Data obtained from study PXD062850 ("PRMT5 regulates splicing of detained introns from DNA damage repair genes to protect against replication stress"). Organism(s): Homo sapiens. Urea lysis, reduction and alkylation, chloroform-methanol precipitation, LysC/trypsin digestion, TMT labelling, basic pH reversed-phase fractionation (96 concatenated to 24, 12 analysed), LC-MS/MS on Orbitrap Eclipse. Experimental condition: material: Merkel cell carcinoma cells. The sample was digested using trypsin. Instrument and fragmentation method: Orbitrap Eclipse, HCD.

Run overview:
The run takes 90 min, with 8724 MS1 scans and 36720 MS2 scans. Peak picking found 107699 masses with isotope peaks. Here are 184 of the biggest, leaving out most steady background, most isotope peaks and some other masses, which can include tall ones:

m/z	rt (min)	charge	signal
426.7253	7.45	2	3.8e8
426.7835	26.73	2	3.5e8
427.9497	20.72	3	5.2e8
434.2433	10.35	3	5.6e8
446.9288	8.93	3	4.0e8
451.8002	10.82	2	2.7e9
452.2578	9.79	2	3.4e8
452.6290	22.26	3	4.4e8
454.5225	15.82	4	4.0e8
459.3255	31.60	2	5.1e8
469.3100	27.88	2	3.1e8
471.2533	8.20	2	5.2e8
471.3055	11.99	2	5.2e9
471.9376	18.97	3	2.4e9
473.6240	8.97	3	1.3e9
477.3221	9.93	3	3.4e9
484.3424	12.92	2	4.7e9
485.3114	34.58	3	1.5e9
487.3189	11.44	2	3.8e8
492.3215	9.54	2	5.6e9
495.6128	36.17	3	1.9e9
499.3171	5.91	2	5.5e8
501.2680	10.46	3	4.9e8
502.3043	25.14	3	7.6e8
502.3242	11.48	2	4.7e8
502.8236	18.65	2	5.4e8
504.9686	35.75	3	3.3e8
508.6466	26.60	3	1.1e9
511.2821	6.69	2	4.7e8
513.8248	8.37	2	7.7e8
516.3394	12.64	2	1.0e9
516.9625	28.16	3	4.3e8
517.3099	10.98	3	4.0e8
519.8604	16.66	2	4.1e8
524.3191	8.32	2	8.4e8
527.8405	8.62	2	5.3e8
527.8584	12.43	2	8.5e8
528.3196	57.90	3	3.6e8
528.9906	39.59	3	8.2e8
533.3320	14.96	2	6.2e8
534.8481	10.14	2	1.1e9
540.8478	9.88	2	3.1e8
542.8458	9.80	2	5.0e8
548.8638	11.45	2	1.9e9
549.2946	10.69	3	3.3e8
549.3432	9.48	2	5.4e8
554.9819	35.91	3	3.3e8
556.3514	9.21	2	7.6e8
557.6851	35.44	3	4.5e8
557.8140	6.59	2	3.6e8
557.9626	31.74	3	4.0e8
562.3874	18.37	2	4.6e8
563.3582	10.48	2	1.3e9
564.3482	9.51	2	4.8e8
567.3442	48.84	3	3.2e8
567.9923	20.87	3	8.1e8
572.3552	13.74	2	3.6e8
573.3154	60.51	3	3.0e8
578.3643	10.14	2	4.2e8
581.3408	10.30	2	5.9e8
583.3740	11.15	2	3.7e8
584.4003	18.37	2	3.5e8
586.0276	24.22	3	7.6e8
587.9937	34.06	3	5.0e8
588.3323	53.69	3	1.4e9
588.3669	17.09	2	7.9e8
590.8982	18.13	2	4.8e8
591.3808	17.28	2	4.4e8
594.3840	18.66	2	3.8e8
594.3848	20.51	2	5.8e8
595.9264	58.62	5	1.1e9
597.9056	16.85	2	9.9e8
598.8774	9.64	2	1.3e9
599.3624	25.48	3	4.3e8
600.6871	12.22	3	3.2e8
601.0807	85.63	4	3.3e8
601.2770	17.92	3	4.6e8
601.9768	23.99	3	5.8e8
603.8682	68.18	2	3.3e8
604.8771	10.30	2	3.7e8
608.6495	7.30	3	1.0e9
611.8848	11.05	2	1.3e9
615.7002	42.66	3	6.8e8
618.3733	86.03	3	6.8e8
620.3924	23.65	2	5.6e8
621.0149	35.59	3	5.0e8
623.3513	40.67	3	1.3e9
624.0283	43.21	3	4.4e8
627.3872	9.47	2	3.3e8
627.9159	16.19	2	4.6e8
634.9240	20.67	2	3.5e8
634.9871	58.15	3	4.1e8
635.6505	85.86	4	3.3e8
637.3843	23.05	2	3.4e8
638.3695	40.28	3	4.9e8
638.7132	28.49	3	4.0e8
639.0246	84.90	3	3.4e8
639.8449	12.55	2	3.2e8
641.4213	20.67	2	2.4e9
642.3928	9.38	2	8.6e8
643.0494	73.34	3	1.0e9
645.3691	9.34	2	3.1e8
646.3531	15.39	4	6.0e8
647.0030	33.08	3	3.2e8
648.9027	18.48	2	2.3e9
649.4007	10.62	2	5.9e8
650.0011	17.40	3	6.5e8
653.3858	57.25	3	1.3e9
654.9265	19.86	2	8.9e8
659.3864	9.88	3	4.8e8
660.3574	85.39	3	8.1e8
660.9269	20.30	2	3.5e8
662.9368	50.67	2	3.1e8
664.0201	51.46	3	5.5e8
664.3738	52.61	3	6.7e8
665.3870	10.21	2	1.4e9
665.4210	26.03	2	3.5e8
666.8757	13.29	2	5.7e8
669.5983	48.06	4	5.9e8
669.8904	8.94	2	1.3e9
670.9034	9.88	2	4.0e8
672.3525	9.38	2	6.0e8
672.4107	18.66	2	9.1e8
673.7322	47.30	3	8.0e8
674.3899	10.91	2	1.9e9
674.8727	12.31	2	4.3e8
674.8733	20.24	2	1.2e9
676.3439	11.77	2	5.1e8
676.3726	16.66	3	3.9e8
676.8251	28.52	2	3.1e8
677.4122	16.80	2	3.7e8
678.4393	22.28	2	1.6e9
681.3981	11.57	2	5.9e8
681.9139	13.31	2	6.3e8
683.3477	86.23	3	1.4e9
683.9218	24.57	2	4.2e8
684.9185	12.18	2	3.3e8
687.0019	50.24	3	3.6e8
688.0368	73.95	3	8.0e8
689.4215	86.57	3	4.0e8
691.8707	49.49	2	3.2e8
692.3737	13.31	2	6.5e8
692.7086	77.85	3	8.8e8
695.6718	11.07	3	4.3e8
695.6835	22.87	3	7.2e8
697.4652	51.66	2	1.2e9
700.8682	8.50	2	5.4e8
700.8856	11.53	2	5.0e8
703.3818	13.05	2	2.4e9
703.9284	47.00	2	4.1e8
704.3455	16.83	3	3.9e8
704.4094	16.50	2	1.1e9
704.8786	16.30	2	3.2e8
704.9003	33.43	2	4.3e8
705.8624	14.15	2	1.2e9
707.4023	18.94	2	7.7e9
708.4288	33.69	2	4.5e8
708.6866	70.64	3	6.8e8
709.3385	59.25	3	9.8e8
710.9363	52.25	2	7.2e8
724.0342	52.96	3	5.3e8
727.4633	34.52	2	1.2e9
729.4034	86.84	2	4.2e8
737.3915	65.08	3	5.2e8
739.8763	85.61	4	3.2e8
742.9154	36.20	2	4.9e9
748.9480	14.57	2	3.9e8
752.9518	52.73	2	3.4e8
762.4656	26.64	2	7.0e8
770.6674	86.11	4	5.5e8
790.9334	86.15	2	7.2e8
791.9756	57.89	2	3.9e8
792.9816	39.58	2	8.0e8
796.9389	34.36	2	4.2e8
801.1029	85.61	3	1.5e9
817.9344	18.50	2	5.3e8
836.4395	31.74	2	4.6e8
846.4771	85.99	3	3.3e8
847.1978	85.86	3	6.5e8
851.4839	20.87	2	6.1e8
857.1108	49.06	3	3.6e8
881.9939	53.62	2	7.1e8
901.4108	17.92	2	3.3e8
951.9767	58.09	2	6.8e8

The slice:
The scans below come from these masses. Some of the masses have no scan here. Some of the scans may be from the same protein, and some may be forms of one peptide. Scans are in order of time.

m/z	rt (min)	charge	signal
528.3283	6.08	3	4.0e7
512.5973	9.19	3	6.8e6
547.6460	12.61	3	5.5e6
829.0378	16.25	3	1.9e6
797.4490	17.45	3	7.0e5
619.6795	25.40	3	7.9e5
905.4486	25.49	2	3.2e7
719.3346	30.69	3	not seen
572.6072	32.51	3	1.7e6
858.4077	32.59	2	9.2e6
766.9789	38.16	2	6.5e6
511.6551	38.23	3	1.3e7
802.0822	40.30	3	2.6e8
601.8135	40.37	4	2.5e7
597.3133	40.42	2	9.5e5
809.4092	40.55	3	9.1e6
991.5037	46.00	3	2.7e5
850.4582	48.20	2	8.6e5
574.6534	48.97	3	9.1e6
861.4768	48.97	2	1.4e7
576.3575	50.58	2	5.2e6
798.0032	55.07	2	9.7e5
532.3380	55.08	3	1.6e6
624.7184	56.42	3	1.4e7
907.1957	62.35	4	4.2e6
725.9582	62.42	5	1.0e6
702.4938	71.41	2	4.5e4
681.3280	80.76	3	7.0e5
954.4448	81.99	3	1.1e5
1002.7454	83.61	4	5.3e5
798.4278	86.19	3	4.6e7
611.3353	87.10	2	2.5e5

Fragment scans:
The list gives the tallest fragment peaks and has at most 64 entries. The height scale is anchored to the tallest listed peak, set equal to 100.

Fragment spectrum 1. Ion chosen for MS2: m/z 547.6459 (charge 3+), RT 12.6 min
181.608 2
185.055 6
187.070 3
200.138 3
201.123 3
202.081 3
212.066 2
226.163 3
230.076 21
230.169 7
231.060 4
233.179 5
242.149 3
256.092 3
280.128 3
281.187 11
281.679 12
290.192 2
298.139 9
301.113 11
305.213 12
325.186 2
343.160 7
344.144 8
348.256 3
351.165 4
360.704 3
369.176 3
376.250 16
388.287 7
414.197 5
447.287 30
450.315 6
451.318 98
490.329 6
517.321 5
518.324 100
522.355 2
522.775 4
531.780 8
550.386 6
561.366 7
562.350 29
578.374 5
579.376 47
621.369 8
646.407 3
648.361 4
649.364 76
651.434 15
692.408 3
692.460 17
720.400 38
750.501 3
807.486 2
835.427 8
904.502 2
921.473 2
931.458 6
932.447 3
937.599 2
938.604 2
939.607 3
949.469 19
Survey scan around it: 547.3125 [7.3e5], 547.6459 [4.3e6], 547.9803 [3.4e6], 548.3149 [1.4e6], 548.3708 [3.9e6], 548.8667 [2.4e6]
Fragment annotation:
y1: 451.318
y1++: 226.163
y2: 579.376
y2++: 290.192
y3: 692.460
b1: 376.250
b2: 447.287
b3: 518.324
b4: 649.364
b5: 720.400
b6: 835.427
b7: 949.469
y2-H2O: 561.366
y2-NH3: 562.350
y2-NH3++: 281.679
y5-NH3: 904.502
b7-H2O: 931.458
b7-NH3: 932.447
a1: 348.256
a3: 490.329
a4: 621.369
a5: 692.408
a7: 921.473
int. AN(deam): 187.070
int. N(deam)N-CO: 202.081
int. N(deam)N: 230.076
int. LQ: 242.149
int. AN(deam)N: 301.113
int. N(deam)NL: 343.160
int. AN(deam)NL: 414.197
whole tag: 305.213
Best hit: (tmtpro)-AAAMAN(deam)NLQK(tmtpro) (prob. 55%); else (tmtpro)-AAAMANN(deam)LQK(tmtpro) (prob. 40%)
The doubt is over which residue is modified.
Protein: RNA-binding protein 39 (RBM39, Q14498)

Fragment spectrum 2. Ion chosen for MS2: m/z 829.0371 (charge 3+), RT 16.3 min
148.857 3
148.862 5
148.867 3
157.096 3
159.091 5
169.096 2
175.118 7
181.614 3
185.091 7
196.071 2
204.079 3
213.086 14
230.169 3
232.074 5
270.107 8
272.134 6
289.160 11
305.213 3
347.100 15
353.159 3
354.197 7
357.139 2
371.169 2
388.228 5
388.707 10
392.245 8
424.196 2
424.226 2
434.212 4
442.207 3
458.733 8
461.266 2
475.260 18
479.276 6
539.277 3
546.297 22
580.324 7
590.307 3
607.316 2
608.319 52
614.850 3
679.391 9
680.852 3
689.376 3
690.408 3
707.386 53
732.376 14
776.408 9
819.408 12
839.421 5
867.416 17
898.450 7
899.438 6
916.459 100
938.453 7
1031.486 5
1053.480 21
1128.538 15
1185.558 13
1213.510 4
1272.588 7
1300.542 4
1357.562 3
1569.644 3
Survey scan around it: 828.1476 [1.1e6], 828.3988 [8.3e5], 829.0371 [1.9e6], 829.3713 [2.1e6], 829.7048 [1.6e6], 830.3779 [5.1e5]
Fragment annotation:
y1: 175.118
y2: 289.160
y3: 388.228
y4: 475.260
y5: 546.297
y6: 732.376
y7: 819.408
y8: 916.459
y8++: 458.733
y9: 1031.486
y10: 1128.538
y11: 1185.558
y12: 1272.588
b1: 392.245
b2: 479.276
b3: 608.319
b4: 707.386
b5: 867.416
b6: 938.453
b7: 1053.480
b8: 1213.510
b9: 1300.542
b10: 1357.562
b12: 1569.644
y2-NH3: 272.134
y8-H2O: 898.450
y8-NH3: 899.438
b2-H2O: 461.266
b3-H2O: 590.307
b4-H2O: 689.376
a3: 580.324
a4: 679.391
a5: 839.421
int. PS-CO: 157.096
int. PS: 185.091
int. C(cam)A-CO: 204.079
int. PD: 213.086
int. C(cam)A: 232.074
int. GPD: 270.107
int. C(cam)AD: 347.100
int. PSW-H2O: 353.159
int. SGPD: 357.139
int. PSW: 371.169
int. PSWA: 442.207
Imm-W: 159.091
whole tag: 305.213
Best hit: (tmtpro)-SSEVC(cam)ADC(cam)SGPDPSWASVNR (prob. 99%)
Protein: ARF GTPase-activating protein GIT2 (GIT2, Q14161)

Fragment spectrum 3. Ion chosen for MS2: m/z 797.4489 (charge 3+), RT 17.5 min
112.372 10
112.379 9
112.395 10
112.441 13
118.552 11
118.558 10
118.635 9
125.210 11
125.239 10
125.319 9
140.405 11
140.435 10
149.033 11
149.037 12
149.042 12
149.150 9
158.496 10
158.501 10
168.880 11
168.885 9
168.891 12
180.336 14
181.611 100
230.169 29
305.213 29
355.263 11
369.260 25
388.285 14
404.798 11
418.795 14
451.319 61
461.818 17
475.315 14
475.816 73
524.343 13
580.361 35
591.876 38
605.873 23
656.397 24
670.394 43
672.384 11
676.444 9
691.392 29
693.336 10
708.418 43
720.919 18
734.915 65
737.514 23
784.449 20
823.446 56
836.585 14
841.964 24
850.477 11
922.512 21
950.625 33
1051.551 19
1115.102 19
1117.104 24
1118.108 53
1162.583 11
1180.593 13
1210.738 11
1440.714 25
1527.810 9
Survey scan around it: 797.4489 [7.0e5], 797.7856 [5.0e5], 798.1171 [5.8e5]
Fragment annotation:
y1: 451.319
y2: 580.361
y3: 708.418
y4: 823.446
y5: 922.512
y6: 1051.551
y7: 1180.593
y9: 1440.714
b1: 737.514
b1++: 369.260
b2: 836.585
b2++: 418.795
b3: 950.625
b3++: 475.816
b4++: 524.343
b5: 1210.738
b5++: 605.873
b6++: 670.394
b7++: 734.915
b8++: 784.449
b9++: 841.964
y3-NH3: 691.392
y7-H2O: 1162.583
whole tag: 305.213
Best hit: (tmtpro)-K(tmtpro)VNPYEEVDQEK(tmtpro) (prob. 99%)
Protein: Mitochondrial genome maintenance exonuclease 1 (MGME1, Q9BQP7)

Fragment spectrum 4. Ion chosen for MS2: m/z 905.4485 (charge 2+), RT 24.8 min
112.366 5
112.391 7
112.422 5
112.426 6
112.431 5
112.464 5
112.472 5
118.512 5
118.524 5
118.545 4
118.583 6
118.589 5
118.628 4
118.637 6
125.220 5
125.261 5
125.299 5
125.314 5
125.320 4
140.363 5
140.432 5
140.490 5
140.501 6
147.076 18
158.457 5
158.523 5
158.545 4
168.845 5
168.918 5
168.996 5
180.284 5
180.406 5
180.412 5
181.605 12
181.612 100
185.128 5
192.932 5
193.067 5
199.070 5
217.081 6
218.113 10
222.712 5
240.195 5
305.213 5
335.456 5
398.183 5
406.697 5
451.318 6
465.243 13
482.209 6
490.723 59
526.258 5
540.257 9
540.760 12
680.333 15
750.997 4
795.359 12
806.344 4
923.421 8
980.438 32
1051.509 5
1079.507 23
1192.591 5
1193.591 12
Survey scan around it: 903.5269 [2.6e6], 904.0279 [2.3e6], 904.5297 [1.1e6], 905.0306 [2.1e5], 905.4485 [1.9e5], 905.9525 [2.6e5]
Fragment annotation:
y1: 147.076
y2: 218.113
b1: 465.243
b3: 680.333
b4: 795.359
b5: 923.421
b6: 980.438
b7: 1079.507
b8: 1192.591
a7: 1051.509
whole tag: 305.213
Best hit: (tmtpro)-C(cam)SQDQGVLASELAQ (prob. 99%)
Protein: Coiled-coil domain-containing protein 86 (CCDC86, Q9H6F5)

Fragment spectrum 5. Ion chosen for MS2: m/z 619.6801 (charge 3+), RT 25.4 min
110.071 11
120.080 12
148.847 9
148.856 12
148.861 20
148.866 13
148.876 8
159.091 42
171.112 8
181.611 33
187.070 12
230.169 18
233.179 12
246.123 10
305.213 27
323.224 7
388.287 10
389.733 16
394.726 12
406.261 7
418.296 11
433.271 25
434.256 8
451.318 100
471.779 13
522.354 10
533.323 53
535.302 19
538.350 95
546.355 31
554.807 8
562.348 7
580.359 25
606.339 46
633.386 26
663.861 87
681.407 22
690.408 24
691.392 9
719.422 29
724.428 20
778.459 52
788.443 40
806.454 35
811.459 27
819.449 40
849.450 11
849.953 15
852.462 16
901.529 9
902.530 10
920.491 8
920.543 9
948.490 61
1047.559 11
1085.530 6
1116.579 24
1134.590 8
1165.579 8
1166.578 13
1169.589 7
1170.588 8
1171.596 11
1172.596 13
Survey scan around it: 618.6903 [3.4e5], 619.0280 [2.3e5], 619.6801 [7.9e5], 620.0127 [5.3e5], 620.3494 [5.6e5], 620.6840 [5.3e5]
Fragment annotation:
y1: 451.318
y2: 580.359
y3: 681.407
y4: 778.459
y4++: 389.733
b1: 406.261
b2: 535.302
b3: 606.339
b4: 719.422
b5: 806.454
y2-H2O: 562.348
b5-H2O: 788.443
b6-H2O: 901.529
whole tag: 305.213
b6-H2O isotope: 902.530
Best hit: (tmtpro)-TEAISLC(cam)PTEK(tmtpro) (prob. 99%)
Protein: Mitochondrial import receptor subunit TOM70 (TOMM70, O94826)

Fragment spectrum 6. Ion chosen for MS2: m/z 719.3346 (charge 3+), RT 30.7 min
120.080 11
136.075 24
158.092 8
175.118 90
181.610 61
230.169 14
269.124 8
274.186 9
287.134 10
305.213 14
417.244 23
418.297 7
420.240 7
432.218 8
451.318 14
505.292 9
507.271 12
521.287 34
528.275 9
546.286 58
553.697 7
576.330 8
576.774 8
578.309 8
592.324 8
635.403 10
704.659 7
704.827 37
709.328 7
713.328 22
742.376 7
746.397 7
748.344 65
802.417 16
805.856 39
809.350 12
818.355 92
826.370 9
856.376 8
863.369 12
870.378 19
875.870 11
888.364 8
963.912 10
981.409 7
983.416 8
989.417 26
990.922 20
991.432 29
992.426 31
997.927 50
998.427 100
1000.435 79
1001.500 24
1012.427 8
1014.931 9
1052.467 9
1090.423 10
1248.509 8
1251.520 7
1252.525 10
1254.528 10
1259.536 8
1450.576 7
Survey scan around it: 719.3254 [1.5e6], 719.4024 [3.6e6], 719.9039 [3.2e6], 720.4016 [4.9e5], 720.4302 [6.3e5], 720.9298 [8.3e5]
Fragment annotation:
y1: 175.118
y3: 417.244
y4: 546.286
y6: 748.344
y8: 998.427
y15++: 818.355
y16++: 875.870
b2: 521.287
b3: 592.324
y1-NH3: 158.092
y2-NH3: 287.134
y4-H2O: 528.275
y8-NH3: 981.409
y15-H2O++: 809.350
p-H2O+++: 713.328
Imm-F: 120.080
whole tag: 305.213
Best hit: (tmtpro)-TDASSASSFLDSDELER with a sodium ion in place of a proton (+21.982 Da); the site is not settled (prob. 90%)
Protein: RNA-binding protein 39 (RBM39, Q14498)

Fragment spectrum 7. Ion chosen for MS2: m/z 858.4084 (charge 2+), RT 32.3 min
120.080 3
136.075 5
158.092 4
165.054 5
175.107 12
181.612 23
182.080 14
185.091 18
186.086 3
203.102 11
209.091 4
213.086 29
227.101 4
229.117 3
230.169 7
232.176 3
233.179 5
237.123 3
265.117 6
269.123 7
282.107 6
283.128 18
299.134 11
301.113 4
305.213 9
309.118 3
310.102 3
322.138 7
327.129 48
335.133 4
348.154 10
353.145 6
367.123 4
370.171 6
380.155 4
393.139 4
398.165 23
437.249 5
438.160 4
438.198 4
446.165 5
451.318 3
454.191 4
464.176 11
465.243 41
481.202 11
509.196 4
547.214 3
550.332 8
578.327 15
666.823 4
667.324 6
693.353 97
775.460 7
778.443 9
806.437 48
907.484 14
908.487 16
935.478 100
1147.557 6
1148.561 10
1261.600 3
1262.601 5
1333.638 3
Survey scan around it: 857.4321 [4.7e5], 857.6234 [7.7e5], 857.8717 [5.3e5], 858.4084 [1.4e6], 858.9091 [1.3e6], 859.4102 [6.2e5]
Fragment annotation:
y1: 182.080
y2: 283.128
b1: 465.243
b2: 578.327
b3: 693.353
b4: 806.437
b5: 935.478
b7: 1147.557
b8: 1261.600
y2-H2O: 265.117
a1: 437.249
a2: 550.332
a4: 778.443
a5: 907.484
int. NA-CO: 158.092
int. TT-CO: 175.107
int. PD-CO: 185.091
int. NA: 186.086
int. TT: 203.102
int. EP-H2O: 209.091
int. PD: 213.086
int. EP: 227.101
int. ID: 229.117
int. DNA: 301.113
int. PDN: 327.129
int. PDNA: 398.165
Imm-Y: 136.075
whole tag: 305.213
a5 isotope: 908.487
Best hit: (tmtpro)-C(cam)IDLEPDNATTY (prob. 99%)
Protein: Mitochondrial import receptor subunit TOM70 (TOMM70, O94826)

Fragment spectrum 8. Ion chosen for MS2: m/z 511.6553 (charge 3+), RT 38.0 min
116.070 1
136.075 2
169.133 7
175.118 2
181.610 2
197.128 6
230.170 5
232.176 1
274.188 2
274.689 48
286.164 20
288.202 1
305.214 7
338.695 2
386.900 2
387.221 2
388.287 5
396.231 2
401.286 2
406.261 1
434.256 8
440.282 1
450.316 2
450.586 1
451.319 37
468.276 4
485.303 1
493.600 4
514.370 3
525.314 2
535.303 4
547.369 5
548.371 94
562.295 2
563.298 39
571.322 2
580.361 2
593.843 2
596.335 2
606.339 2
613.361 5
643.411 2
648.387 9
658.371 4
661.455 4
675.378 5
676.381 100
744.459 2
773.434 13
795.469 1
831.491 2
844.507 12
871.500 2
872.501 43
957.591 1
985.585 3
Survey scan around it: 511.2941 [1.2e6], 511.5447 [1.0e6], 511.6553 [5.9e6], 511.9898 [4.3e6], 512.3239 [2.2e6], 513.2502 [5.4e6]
Fragment annotation:
y1: 451.319
y2: 548.371
y2++: 274.689
y3: 661.455
b1: 434.256
b2: 563.298
b3: 676.381
b4: 773.434
b5: 872.501
b6: 985.585
b3-H2O: 658.371
a1: 406.261
a2: 535.303
a3: 648.387
a5: 844.507
a6: 957.591
int. PV-CO: 169.133
int. PV: 197.128
whole tag: 305.214
Best hit: (tmtpro)-EELPVIPK(tmtpro) (prob. 99%)
Protein: Coiled-coil domain-containing protein 86 (CCDC86, Q9H6F5)

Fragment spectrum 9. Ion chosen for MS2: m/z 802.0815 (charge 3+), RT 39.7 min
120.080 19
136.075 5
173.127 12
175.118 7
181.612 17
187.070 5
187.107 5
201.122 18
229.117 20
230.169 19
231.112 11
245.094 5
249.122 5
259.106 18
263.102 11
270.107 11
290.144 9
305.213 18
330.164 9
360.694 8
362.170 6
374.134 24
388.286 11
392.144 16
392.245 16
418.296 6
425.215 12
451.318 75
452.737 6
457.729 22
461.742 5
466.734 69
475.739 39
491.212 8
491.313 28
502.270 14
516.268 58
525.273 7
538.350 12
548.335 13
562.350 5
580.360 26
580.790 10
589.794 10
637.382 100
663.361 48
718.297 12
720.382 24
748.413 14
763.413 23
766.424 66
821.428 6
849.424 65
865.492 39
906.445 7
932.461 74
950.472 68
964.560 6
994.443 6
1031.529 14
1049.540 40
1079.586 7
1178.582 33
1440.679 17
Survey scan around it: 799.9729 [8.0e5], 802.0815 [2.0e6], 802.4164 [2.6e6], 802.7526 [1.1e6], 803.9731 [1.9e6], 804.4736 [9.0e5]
Fragment annotation:
y1: 451.318
y2: 580.360
y3: 637.382
y4: 766.424
y5: 865.492
y6: 964.560
y7: 1079.586
b1: 392.245
b2: 491.313
b3: 548.335
b4: 663.361
b5: 720.382
b6: 849.424
b7: 950.472
b8: 1049.540
b9: 1178.582
b11: 1440.679
y2-H2O: 562.350
y4-H2O: 748.413
b7-H2O: 932.461
b8-H2O: 1031.529
a6: 821.428
int. TV-CO: 173.127
int. GE: 187.070
int. TV: 201.122
int. VE: 229.117
int. FD: 263.102
int. ETV: 330.164
int. FDV: 362.170
int. EFD-H2O: 374.134
int. EFD: 392.144
int. VEFD: 491.212
Imm-F: 120.080
whole tag: 305.213
Best hit: (tmtpro)-SVGDGETVEFDVVEGEK(tmtpro) (prob. 99%)
Protein: Y-box-binding protein 1 (YBX1, P67809) (or a close relative)

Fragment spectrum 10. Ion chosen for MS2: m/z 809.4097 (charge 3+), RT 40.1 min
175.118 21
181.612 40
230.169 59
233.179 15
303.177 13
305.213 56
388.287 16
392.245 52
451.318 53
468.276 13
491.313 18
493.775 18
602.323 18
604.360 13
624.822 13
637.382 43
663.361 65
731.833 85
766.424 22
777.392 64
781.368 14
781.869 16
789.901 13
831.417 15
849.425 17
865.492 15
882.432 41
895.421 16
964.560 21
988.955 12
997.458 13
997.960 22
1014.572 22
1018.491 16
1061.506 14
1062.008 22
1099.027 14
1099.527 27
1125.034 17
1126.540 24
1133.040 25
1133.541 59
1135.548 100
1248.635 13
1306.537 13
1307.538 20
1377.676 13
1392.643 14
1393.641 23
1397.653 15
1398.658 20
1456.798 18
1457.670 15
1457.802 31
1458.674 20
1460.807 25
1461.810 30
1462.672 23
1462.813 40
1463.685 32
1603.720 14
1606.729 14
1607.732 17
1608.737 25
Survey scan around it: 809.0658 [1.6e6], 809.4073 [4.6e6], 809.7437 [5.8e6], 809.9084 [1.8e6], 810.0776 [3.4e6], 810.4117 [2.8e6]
Against scan 9, the neutral mass is about 21.98 Da heavier. The peaks in common include that scan's b2, b4, b6, y1, y3, y4, y5 and y6.
Fragment annotation:
y1: 451.318
y3: 637.382
y4: 766.424
y5: 865.492
y6: 964.560
y8: 1248.635
y8++: 624.822
y9: 1377.676
y13++: 882.432
b1: 392.245
b2: 491.313
b4: 663.361
b6: 849.425
b6-H2O: 831.417
whole tag: 305.213
Best hit: (tmtpro)-SVGDGETVEFDVVEGEK(tmtpro) and a sodium ion in place of a proton (+21.982 Da), position not fixed by the fragments (prob. 90%)
Protein: Y-box-binding protein 1 (YBX1, P67809) (or a close relative)

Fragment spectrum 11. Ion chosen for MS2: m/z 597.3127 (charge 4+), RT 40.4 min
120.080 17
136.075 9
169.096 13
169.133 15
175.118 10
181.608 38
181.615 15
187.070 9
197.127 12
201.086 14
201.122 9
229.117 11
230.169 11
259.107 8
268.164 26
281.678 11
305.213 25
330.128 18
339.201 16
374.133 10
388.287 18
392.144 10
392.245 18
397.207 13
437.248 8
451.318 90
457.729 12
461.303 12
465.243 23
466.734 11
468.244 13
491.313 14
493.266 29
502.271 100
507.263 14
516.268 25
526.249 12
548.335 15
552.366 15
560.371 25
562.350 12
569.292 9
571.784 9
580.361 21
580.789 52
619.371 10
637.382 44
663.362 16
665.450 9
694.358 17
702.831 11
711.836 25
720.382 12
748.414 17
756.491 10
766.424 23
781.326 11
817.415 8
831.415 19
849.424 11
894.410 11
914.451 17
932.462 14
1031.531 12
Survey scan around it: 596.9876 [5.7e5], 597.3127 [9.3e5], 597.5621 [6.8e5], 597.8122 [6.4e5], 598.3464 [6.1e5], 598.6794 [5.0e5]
Relative to scan 9, this peptide measures about 18.00 Da lighter. The peaks in common include scan 9's b3, b4, b5, b6, y1, y2, y3 and y4. Moved by the same mass: scan 9's b7 to 932.462, b8 to 1031.531.
Fragment annotation:
y1: 451.318
y2: 580.361
y3: 637.382
y4: 766.424
b1: 392.245
b2: 491.313
b3: 548.335
b4: 663.362
b5: 720.382
b6: 849.424
b7: 932.462
b8: 1031.531
y2-H2O: 562.350
y2-H2O++: 281.678
y3-H2O: 619.371
y4-H2O: 748.414
b6-H2O: 831.415
b7-H2O: 914.451
int. EFD-H2O: 374.133
int. EFD: 392.144
Imm-F: 120.080
whole tag: 305.213
Best hit: (tmtpro)-SVGDGET(-h2o)VEFDVVEGEK(tmtpro) (prob. 75%); else (tmtpro)-SVGDGE(-h2o)TVEFDVVEGEK(tmtpro) (prob. 15%)
The doubt is over which residue is modified.
Protein: Y-box-binding protein 1 (YBX1, P67809) (or a close relative)

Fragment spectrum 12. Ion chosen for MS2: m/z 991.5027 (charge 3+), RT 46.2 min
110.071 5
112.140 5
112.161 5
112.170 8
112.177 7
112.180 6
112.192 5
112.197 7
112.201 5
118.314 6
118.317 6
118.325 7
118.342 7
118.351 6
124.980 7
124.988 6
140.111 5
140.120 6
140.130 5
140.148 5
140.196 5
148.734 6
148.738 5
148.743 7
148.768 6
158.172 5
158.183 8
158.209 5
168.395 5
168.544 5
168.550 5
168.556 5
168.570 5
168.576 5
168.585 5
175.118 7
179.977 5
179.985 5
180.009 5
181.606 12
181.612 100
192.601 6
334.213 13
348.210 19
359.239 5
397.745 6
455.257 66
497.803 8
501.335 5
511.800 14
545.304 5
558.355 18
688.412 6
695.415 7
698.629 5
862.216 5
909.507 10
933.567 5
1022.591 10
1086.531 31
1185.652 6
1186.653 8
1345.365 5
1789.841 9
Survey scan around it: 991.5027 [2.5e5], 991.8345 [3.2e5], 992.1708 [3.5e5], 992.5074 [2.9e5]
Fragment annotation:
y1: 175.118
y3: 359.239
y5: 545.304
y10: 1086.531
b2: 501.335
b3: 558.355
b4: 695.415
b4++: 348.210
b5++: 397.745
b6: 909.507
b6++: 455.257
b7: 1022.591
b7++: 511.800
b8: 1185.652
Imm-H: 110.071
b8 isotope: 1186.653
Best hit: (tmtpro)-PVGHVDIYPNGGTFQPGC(cam)NIGEAIR (prob. 90%)
Protein: Lipoprotein lipase (LPL, P06858)

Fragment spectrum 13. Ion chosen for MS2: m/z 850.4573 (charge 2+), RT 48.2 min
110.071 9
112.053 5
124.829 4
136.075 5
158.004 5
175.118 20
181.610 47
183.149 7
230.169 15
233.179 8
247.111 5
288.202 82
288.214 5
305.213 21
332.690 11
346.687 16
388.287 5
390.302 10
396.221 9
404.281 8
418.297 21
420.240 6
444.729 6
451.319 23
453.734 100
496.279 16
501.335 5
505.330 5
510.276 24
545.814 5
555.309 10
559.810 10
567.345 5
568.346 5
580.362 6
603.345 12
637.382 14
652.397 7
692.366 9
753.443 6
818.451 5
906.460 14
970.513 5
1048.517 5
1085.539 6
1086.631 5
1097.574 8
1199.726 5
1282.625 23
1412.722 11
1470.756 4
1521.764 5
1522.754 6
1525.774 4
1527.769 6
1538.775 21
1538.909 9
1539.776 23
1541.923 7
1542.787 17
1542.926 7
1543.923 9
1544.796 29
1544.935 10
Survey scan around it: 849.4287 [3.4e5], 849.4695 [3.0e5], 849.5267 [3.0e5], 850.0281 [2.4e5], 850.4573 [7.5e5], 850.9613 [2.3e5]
Fragment annotation:
y1: 175.118
y2: 288.202
y5: 603.345
y9: 1048.517
y11: 1282.625
b1: 418.297
b2: 505.330
b3: 652.397
b4: 753.443
b7: 1097.574
b10: 1412.722
a1: 390.302
whole tag: 305.213
Best hit: (tmtpro)-LSFTSQELSDLR (prob. 99%)
Protein: NFX1-type zinc finger-containing protein 1 (ZNFX1, Q9P2E3)

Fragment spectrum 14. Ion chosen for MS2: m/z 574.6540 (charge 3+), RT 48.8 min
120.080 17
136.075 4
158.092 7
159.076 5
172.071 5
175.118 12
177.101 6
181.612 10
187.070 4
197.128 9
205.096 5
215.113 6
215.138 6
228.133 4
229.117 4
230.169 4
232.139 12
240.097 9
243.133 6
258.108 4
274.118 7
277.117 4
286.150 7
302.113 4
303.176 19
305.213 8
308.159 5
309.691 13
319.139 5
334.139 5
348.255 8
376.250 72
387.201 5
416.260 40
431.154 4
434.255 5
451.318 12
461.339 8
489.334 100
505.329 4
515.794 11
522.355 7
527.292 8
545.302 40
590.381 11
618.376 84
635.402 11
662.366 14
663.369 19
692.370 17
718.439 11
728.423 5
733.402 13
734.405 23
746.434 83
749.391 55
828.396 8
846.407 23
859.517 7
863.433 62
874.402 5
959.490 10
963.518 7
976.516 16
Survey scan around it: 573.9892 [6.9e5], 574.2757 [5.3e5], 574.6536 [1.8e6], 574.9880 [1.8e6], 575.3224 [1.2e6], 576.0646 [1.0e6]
Fragment annotation:
y1: 175.118
y2: 232.139
y3: 303.176
y4: 416.260
y5: 545.302
y6: 692.370
y7: 749.391
y8: 863.433
y9: 976.516
b1: 376.250
b2: 489.334
b3: 618.376
b4: 746.434
b5: 859.517
y1-NH3: 158.092
y2-NH3: 215.113
y3-NH3: 286.150
y5-H2O: 527.292
y8-NH3: 846.407
y9-NH3: 959.490
b4-H2O: 728.423
a1: 348.255
a2: 461.339
a3: 590.381
a4: 718.439
int. NG: 172.071
int. GF-CO: 177.101
int. GF: 205.096
int. LE-CO: 215.138
int. LN: 228.133
int. EQ-H2O: 240.097
int. LE: 243.133
int. EQ: 258.108
int. FE: 277.117
int. NGF: 319.139
int. GFE: 334.139
Imm-F: 120.080
whole tag: 305.213
Best hit: (tmtpro)-ALEQLNGFELAGR (prob. 99%)
Protein: RNA-binding protein 39 (RBM39, Q14498) (or a close relative)

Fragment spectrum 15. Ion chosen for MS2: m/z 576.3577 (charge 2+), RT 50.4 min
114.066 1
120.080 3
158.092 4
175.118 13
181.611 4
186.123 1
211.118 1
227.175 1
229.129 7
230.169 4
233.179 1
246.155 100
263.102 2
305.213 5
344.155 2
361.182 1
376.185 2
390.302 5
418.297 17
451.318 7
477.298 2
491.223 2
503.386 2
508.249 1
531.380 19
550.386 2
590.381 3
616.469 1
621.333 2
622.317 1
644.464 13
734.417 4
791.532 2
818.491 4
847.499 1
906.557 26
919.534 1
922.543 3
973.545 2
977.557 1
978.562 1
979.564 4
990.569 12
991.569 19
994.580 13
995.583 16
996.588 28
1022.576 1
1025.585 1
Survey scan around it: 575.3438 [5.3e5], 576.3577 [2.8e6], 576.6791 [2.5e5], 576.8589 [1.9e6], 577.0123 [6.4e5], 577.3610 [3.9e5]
Fragment annotation:
y1: 175.118
y2: 246.155
y3: 361.182
y4: 508.249
y5: 621.333
y6: 734.417
b1: 418.297
b2: 531.380
b3: 644.464
b4: 791.532
b5: 906.557
y1-NH3: 158.092
y2-NH3: 229.129
y3-NH3: 344.155
y4-NH3: 491.223
a1: 390.302
a2: 503.386
a3: 616.469
int. II: 227.175
int. FD: 263.102
int. IFD: 376.185
Imm-F: 120.080
whole tag: 305.213
Best hit: (tmtpro)-LIIFDAR (prob. 99%)
Protein: Phosphatidylinositol-3-phosphate phosphatase MTMR1 (MTMR1, Q13613)

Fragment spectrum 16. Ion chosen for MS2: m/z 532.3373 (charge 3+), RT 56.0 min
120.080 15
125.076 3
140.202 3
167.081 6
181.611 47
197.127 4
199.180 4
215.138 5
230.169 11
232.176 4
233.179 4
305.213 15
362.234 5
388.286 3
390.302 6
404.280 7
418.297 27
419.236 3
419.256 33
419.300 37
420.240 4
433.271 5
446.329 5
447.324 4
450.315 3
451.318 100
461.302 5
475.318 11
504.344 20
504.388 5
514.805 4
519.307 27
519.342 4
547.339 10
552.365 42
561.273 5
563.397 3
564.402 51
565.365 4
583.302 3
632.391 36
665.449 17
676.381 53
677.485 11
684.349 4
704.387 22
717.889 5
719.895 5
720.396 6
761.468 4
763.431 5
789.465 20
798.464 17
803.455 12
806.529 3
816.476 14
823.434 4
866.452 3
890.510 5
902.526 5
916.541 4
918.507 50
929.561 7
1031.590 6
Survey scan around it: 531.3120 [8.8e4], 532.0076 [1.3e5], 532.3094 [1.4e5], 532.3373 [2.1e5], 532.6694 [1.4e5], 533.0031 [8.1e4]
Fragment annotation:
y1: 451.318
y2: 564.402
y3: 677.485
y4: 806.529
b1: 418.297
b2: 547.339
b3: 676.381
b4: 789.465
b5: 918.507
b6: 1031.590
a1: 390.302
a2: 519.342
a4: 761.468
a5: 890.510
whole tag: 305.213
Best hit: (tmtpro)-LEEIEIIK(tmtpro) (prob. 90%)
Protein: NFX1-type zinc finger-containing protein 1 (ZNFX1, Q9P2E3)

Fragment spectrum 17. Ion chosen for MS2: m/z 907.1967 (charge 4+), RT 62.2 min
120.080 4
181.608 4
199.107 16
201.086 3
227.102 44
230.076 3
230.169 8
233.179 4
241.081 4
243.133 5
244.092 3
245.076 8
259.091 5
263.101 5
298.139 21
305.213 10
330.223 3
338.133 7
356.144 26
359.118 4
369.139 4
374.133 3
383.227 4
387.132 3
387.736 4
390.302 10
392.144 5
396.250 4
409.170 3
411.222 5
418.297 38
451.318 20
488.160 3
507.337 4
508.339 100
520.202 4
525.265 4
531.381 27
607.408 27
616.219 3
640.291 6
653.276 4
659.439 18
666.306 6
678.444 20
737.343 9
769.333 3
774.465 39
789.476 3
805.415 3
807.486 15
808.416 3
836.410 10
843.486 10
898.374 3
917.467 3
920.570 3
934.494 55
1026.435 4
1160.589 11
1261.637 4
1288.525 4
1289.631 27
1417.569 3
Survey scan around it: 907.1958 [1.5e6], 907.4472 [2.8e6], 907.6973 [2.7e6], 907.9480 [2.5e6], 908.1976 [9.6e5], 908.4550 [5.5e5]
Fragment annotation:
y1: 451.318
y2: 508.339
y3: 607.408
y4: 678.444
y5: 807.486
y6: 920.570
b1: 418.297
b2: 531.381
b3: 659.439
b4: 774.465
b5: 934.494
b7: 1160.589
b8: 1289.631
y5-H2O: 789.476
b5-NH3: 917.467
a1: 390.302
a8: 1261.637
int. PE-CO: 199.107
int. EA: 201.086
int. PE: 227.102
int. ND: 230.076
int. EE-H2O: 241.081
int. EI: 243.133
int. QD: 244.092
int. DE: 245.076
int. EE: 259.091
int. FD: 263.101
int. PEA: 298.139
int. PEE-H2O: 338.133
int. PEE: 356.144
int. NDE: 359.118
int. FDE-H2O: 374.133
int. C(cam)PE: 387.132
int. FDE: 392.144
int. PEAI: 411.222
int. NDEE: 488.160
int. EQFD: 520.202
int. PEAIN: 525.265
int. PEAIND: 640.291
int. PEEPEA: 653.276
Imm-F: 120.080
whole tag: 305.213
Best hit: (tmtpro)-ILQDC(cam)PEEPEAINDEEQFDEIEAVGK(tmtpro) (prob. 99%)
Protein: SEC14 domain and spectrin repeat-containing protein 1 (SESTD1, Q86VW0)

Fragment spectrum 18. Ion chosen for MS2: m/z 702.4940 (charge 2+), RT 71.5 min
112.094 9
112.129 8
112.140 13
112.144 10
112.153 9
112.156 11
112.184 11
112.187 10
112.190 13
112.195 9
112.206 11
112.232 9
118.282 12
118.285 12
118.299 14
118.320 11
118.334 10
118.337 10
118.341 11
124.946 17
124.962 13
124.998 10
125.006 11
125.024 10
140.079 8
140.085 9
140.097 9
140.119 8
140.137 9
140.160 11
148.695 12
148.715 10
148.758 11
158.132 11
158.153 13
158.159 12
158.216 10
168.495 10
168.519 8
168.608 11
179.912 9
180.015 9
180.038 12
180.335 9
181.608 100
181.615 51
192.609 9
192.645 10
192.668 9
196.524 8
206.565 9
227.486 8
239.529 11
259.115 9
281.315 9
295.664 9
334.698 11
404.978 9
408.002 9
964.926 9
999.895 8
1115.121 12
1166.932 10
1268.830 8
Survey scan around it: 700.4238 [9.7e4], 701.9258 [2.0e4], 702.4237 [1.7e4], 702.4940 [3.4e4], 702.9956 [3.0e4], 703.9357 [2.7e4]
Fragment annotation: -
Best hit: none found

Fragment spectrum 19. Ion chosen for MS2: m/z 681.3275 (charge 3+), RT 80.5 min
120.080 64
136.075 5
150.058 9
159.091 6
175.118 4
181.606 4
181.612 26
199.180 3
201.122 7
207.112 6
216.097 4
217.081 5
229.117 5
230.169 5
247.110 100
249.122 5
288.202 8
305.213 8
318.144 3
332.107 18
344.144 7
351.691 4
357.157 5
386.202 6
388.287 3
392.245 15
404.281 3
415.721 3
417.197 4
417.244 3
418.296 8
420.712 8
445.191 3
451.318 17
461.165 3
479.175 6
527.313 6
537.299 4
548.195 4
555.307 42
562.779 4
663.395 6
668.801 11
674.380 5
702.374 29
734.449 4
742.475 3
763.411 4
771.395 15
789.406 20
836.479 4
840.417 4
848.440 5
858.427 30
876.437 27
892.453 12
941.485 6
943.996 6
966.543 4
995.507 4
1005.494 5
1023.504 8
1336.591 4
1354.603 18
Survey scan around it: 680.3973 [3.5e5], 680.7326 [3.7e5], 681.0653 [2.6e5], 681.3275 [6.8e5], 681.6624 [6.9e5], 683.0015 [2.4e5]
Fragment annotation:
y1: 150.058
y2: 247.110
b1: 392.245
b2: 555.307
b3: 702.374
b4: 789.406
b5: 876.437
b6: 1023.504
b9: 1354.603
y3-H2O: 357.157
b2-H2O: 537.299
b4-H2O: 771.395
b5-H2O: 858.427
b6-H2O: 1005.494
b9-H2O: 1336.591
a2: 527.313
a3: 674.380
a5: 848.440
a6: 995.507
int. IS: 201.122
int. SQ: 216.097
int. TD: 217.081
int. DI: 229.117
int. FT: 249.122
int. TDD: 332.107
int. DDI: 344.144
int. TDDI: 445.191
int. FTDD: 479.175
Imm-F: 120.080
Imm-Y: 136.075
whole tag: 305.213
Best hit: (tmtpro)-SYFSSFTDDIISQPM (prob. 99%)
Protein: Mitochondrial import receptor subunit TOM70 (TOMM70, O94826)

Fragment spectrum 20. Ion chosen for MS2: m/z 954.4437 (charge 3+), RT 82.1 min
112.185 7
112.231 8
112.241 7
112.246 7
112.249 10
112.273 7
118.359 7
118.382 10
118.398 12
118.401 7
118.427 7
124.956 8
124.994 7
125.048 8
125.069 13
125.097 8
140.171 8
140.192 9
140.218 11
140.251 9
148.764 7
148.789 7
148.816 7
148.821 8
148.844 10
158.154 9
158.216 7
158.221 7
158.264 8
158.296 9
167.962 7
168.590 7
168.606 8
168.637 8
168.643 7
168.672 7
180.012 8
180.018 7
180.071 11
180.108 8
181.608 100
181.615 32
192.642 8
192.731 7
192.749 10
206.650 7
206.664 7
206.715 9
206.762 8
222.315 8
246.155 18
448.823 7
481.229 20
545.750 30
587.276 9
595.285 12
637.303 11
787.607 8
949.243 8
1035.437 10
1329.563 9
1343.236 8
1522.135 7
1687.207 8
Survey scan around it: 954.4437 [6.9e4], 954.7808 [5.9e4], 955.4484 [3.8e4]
Fragment annotation:
y2: 246.155
y5: 587.276
y9: 1035.437
y11: 1329.563
b5++: 481.229
b6++: 545.750
b7++: 595.285
Best hit: (tmtpro)-IC(cam)HMDEVTQIFFGFEDEPDAR at M+1 (prob. 85%)
Protein: NFX1-type zinc finger-containing protein 1 (ZNFX1, Q9P2E3)

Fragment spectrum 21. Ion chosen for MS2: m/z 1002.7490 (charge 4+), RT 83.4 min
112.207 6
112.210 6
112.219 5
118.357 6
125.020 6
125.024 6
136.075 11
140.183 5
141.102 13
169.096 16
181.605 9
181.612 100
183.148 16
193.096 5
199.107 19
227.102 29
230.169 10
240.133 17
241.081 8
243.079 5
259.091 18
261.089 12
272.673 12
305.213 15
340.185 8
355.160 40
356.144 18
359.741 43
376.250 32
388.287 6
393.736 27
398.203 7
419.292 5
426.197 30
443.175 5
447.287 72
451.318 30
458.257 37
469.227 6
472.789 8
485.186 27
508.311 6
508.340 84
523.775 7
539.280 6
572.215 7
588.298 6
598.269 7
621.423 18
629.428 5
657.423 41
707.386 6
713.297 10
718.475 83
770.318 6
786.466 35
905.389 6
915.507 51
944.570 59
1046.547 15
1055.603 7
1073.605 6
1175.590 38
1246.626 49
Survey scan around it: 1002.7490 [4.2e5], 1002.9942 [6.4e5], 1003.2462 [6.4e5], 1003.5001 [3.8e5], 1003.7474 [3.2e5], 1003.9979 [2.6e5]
Fragment annotation:
y1: 451.318
y2: 508.340
y3: 621.423
y4: 718.475
y4++: 359.741
y6: 944.570
y6++: 472.789
y7: 1073.605
b1: 376.250
b2: 447.287
b4: 657.423
b5: 786.466
b6: 915.507
b7: 1046.547
b8: 1175.590
b9: 1246.626
y7-H2O: 1055.603
a2: 419.292
a4: 629.428
int. AP-CO: 141.102
int. AP: 169.096
int. PE-CO: 199.107
int. PE: 227.102
int. APA: 240.133
int. EE-H2O: 241.081
int. EM-H2O: 243.079
int. EE: 259.091
int. EM: 261.089
int. PLE: 340.185
int. PAAD: 355.160
int. PEE: 356.144
int. PAADA: 426.197
int. SPEE: 443.175
int. PLEE: 469.227
int. PEEE: 485.186
int. PAADAI: 539.280
int. PEEEL: 598.269
int. PEEELD: 713.297
Imm-Y: 136.075
whole tag: 305.213
Best hit: (tmtpro)-AAPLEEMEAPAADAIMSPEEELDGYEPEPLGK(tmtpro) (prob. 90%)
Protein: Induced myeloid leukemia cell differentiation protein Mcl-1 (MCL1, Q07820)

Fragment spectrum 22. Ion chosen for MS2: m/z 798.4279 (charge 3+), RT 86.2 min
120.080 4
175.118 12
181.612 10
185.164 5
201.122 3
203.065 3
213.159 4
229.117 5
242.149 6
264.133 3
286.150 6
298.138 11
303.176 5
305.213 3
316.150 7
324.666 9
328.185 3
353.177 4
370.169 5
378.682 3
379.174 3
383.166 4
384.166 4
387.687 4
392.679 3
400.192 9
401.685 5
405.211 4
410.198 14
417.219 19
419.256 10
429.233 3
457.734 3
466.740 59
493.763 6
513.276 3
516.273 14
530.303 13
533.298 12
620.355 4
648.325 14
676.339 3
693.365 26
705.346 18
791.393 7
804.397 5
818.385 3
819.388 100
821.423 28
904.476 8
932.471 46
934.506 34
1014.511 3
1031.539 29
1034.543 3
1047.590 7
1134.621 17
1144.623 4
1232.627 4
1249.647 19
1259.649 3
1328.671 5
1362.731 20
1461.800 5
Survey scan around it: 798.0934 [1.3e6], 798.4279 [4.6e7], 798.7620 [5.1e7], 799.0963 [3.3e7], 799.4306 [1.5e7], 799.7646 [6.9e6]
Fragment annotation:
y1: 175.118
y2: 303.176
y3: 417.219
y4: 530.303
y5: 693.365
y6: 821.423
y7: 934.506
y8: 1047.590
y9: 1134.621
y10: 1249.647
y11: 1362.731
y12: 1461.800
b1: 419.256
b2: 533.298
b3: 648.325
b4: 705.346
b5: 819.388
b6: 932.471
b7: 1031.539
b8: 1144.623
b9: 1259.649
y2-NH3: 286.150
y3-NH3: 400.192
y4-NH3: 513.276
y5-NH3: 676.339
y6-NH3: 804.397
y10-NH3: 1232.627
b2-NH3: 516.273
b7-NH3: 1014.511
b10-H2O: 1328.671
a5: 791.393
a6: 904.476
int. LV-CO: 185.164
int. SL: 201.122
int. DS: 203.065
int. LV: 213.159
int. ID: 229.117
int. LQ: 242.149
int. IDS-H2O: 298.138
int. IDS: 316.150
int. VID: 328.185
int. LQY: 405.211
int. IDSL: 429.233
whole tag: 305.213
Best hit: (tmtpro)-NNDGNLVIDSLLQYINQR (prob. 99%)
Protein: Mesoderm-specific transcript homolog protein (MEST, Q5EB52)

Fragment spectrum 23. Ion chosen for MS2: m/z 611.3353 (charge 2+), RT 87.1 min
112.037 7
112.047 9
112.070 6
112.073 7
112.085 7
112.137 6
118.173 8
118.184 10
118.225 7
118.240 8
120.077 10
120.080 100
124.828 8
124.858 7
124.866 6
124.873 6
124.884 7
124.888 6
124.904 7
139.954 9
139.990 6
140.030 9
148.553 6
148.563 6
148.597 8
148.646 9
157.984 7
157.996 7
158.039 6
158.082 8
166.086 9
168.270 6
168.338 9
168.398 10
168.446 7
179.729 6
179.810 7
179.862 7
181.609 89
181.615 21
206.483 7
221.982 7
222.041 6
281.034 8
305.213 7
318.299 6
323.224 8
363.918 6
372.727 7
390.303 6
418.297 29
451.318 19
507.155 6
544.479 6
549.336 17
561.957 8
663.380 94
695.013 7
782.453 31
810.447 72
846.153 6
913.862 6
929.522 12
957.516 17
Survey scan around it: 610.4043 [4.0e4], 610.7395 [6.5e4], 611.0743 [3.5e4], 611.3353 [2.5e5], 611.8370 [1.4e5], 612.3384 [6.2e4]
Fragment annotation:
y1: 166.086
b1: 418.297
b2: 549.336
b3: 663.380
b4: 810.447
b5: 957.516
a1: 390.303
a4: 782.453
a5: 929.522
Imm-F: 120.080
whole tag: 305.213
Best hit: (tmtpro)-LMNFFVF (prob. 98%)
Protein: Mesoderm-specific transcript homolog protein (MEST, Q5EB52)

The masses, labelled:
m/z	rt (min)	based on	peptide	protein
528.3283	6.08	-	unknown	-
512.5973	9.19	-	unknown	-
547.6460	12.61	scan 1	(tmtpro)-AAAMAN(deam)NLQK(tmtpro) (site uncertain)	RBM39
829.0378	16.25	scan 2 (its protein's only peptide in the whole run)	(tmtpro)-SSEVC(cam)ADC(cam)SGPDPSWASVNR	GIT2 (rests on one peptide)
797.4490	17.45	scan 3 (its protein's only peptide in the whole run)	(tmtpro)-K(tmtpro)VNPYEEVDQEK(tmtpro)	MGME1 (rests on one peptide)
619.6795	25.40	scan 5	(tmtpro)-TEAISLC(cam)PTEK(tmtpro)	TOMM70
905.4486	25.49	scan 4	(tmtpro)-C(cam)SQDQGVLASELAQ	CCDC86
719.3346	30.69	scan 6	(tmtpro)-TDASSASSFLDSDELER, carrying a sodium ion in place of a proton (+21.982 Da) at an undetermined site	RBM39
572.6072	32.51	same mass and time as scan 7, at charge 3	(tmtpro)-C(cam)IDLEPDNATTY	TOMM70
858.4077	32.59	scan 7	(tmtpro)-C(cam)IDLEPDNATTY	TOMM70
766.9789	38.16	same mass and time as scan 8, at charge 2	(tmtpro)-EELPVIPK(tmtpro)	CCDC86
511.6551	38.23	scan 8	(tmtpro)-EELPVIPK(tmtpro)	CCDC86
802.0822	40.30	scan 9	(tmtpro)-SVGDGETVEFDVVEGEK(tmtpro)	YBX1 (or a close relative)
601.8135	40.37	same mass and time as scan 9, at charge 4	(tmtpro)-SVGDGETVEFDVVEGEK(tmtpro)	YBX1 (or a close relative)
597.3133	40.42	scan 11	(tmtpro)-SVGDGET(-h2o)VEFDVVEGEK(tmtpro) (site uncertain)	YBX1 (or a close relative)
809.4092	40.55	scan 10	(tmtpro)-SVGDGETVEFDVVEGEK(tmtpro) + a sodium ion in place of a proton (+21.982 Da) (site open)	YBX1 (or a close relative)
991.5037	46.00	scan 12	(tmtpro)-PVGHVDIYPNGGTFQPGC(cam)NIGEAIR	LPL
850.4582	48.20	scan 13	(tmtpro)-LSFTSQELSDLR	ZNFX1
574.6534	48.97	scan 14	(tmtpro)-ALEQLNGFELAGR	RBM39 (or a close relative)
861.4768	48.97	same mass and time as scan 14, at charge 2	(tmtpro)-ALEQLNGFELAGR	RBM39 (or a close relative)
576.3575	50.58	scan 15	(tmtpro)-LIIFDAR	MTMR1
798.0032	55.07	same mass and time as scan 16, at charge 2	(tmtpro)-LEEIEIIK(tmtpro)	ZNFX1
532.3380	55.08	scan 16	(tmtpro)-LEEIEIIK(tmtpro)	ZNFX1
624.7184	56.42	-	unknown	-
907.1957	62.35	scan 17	(tmtpro)-ILQDC(cam)PEEPEAINDEEQFDEIEAVGK(tmtpro)	SESTD1
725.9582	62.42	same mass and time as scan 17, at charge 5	(tmtpro)-ILQDC(cam)PEEPEAINDEEQFDEIEAVGK(tmtpro)	SESTD1
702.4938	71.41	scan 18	unknown	-
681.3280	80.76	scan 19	(tmtpro)-SYFSSFTDDIISQPM	TOMM70
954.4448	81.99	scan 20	(tmtpro)-IC(cam)HMDEVTQIFFGFEDEPDAR at M+1	ZNFX1
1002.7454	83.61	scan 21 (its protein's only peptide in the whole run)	(tmtpro)-AAPLEEMEAPAADAIMSPEEELDGYEPEPLGK(tmtpro)	MCL1 (rests on one peptide)
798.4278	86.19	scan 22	(tmtpro)-NNDGNLVIDSLLQYINQR	MEST
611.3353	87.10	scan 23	(tmtpro)-LMNFFVF	MEST

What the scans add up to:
- Scans 1, 6 and 14: 3 peptides of RNA-binding protein 39 (RBM39, Q14498). These scans cover residues 235-244, 307-319 and 330-346 of its 530 residues. 1 of the peptides could also come from a close relative.
- Scans 4 and 8: 2 peptides of Coiled-coil domain-containing protein 86 (CCDC86, Q9H6F5). These scans cover residues 127-140 and 230-237 of its 360 residues.
- Scans 5, 7 and 19: 3 peptides of Mitochondrial import receptor subunit TOM70 (TOMM70, O94826). These scans cover residues 138-148, 259-273 and 502-513 of its 608 residues.
- Scans 13, 16 and 20: 3 peptides of NFX1-type zinc finger-containing protein 1 (ZNFX1, Q9P2E3). These scans cover residues 1564-1584, 1640-1647 and 1746-1757 of its 1918 residues.
- Scans 22 and 23: 2 peptides of Mesoderm-specific transcript homolog protein (MEST, Q5EB52). These scans cover residues 207-213 and 241-258 of its 335 residues.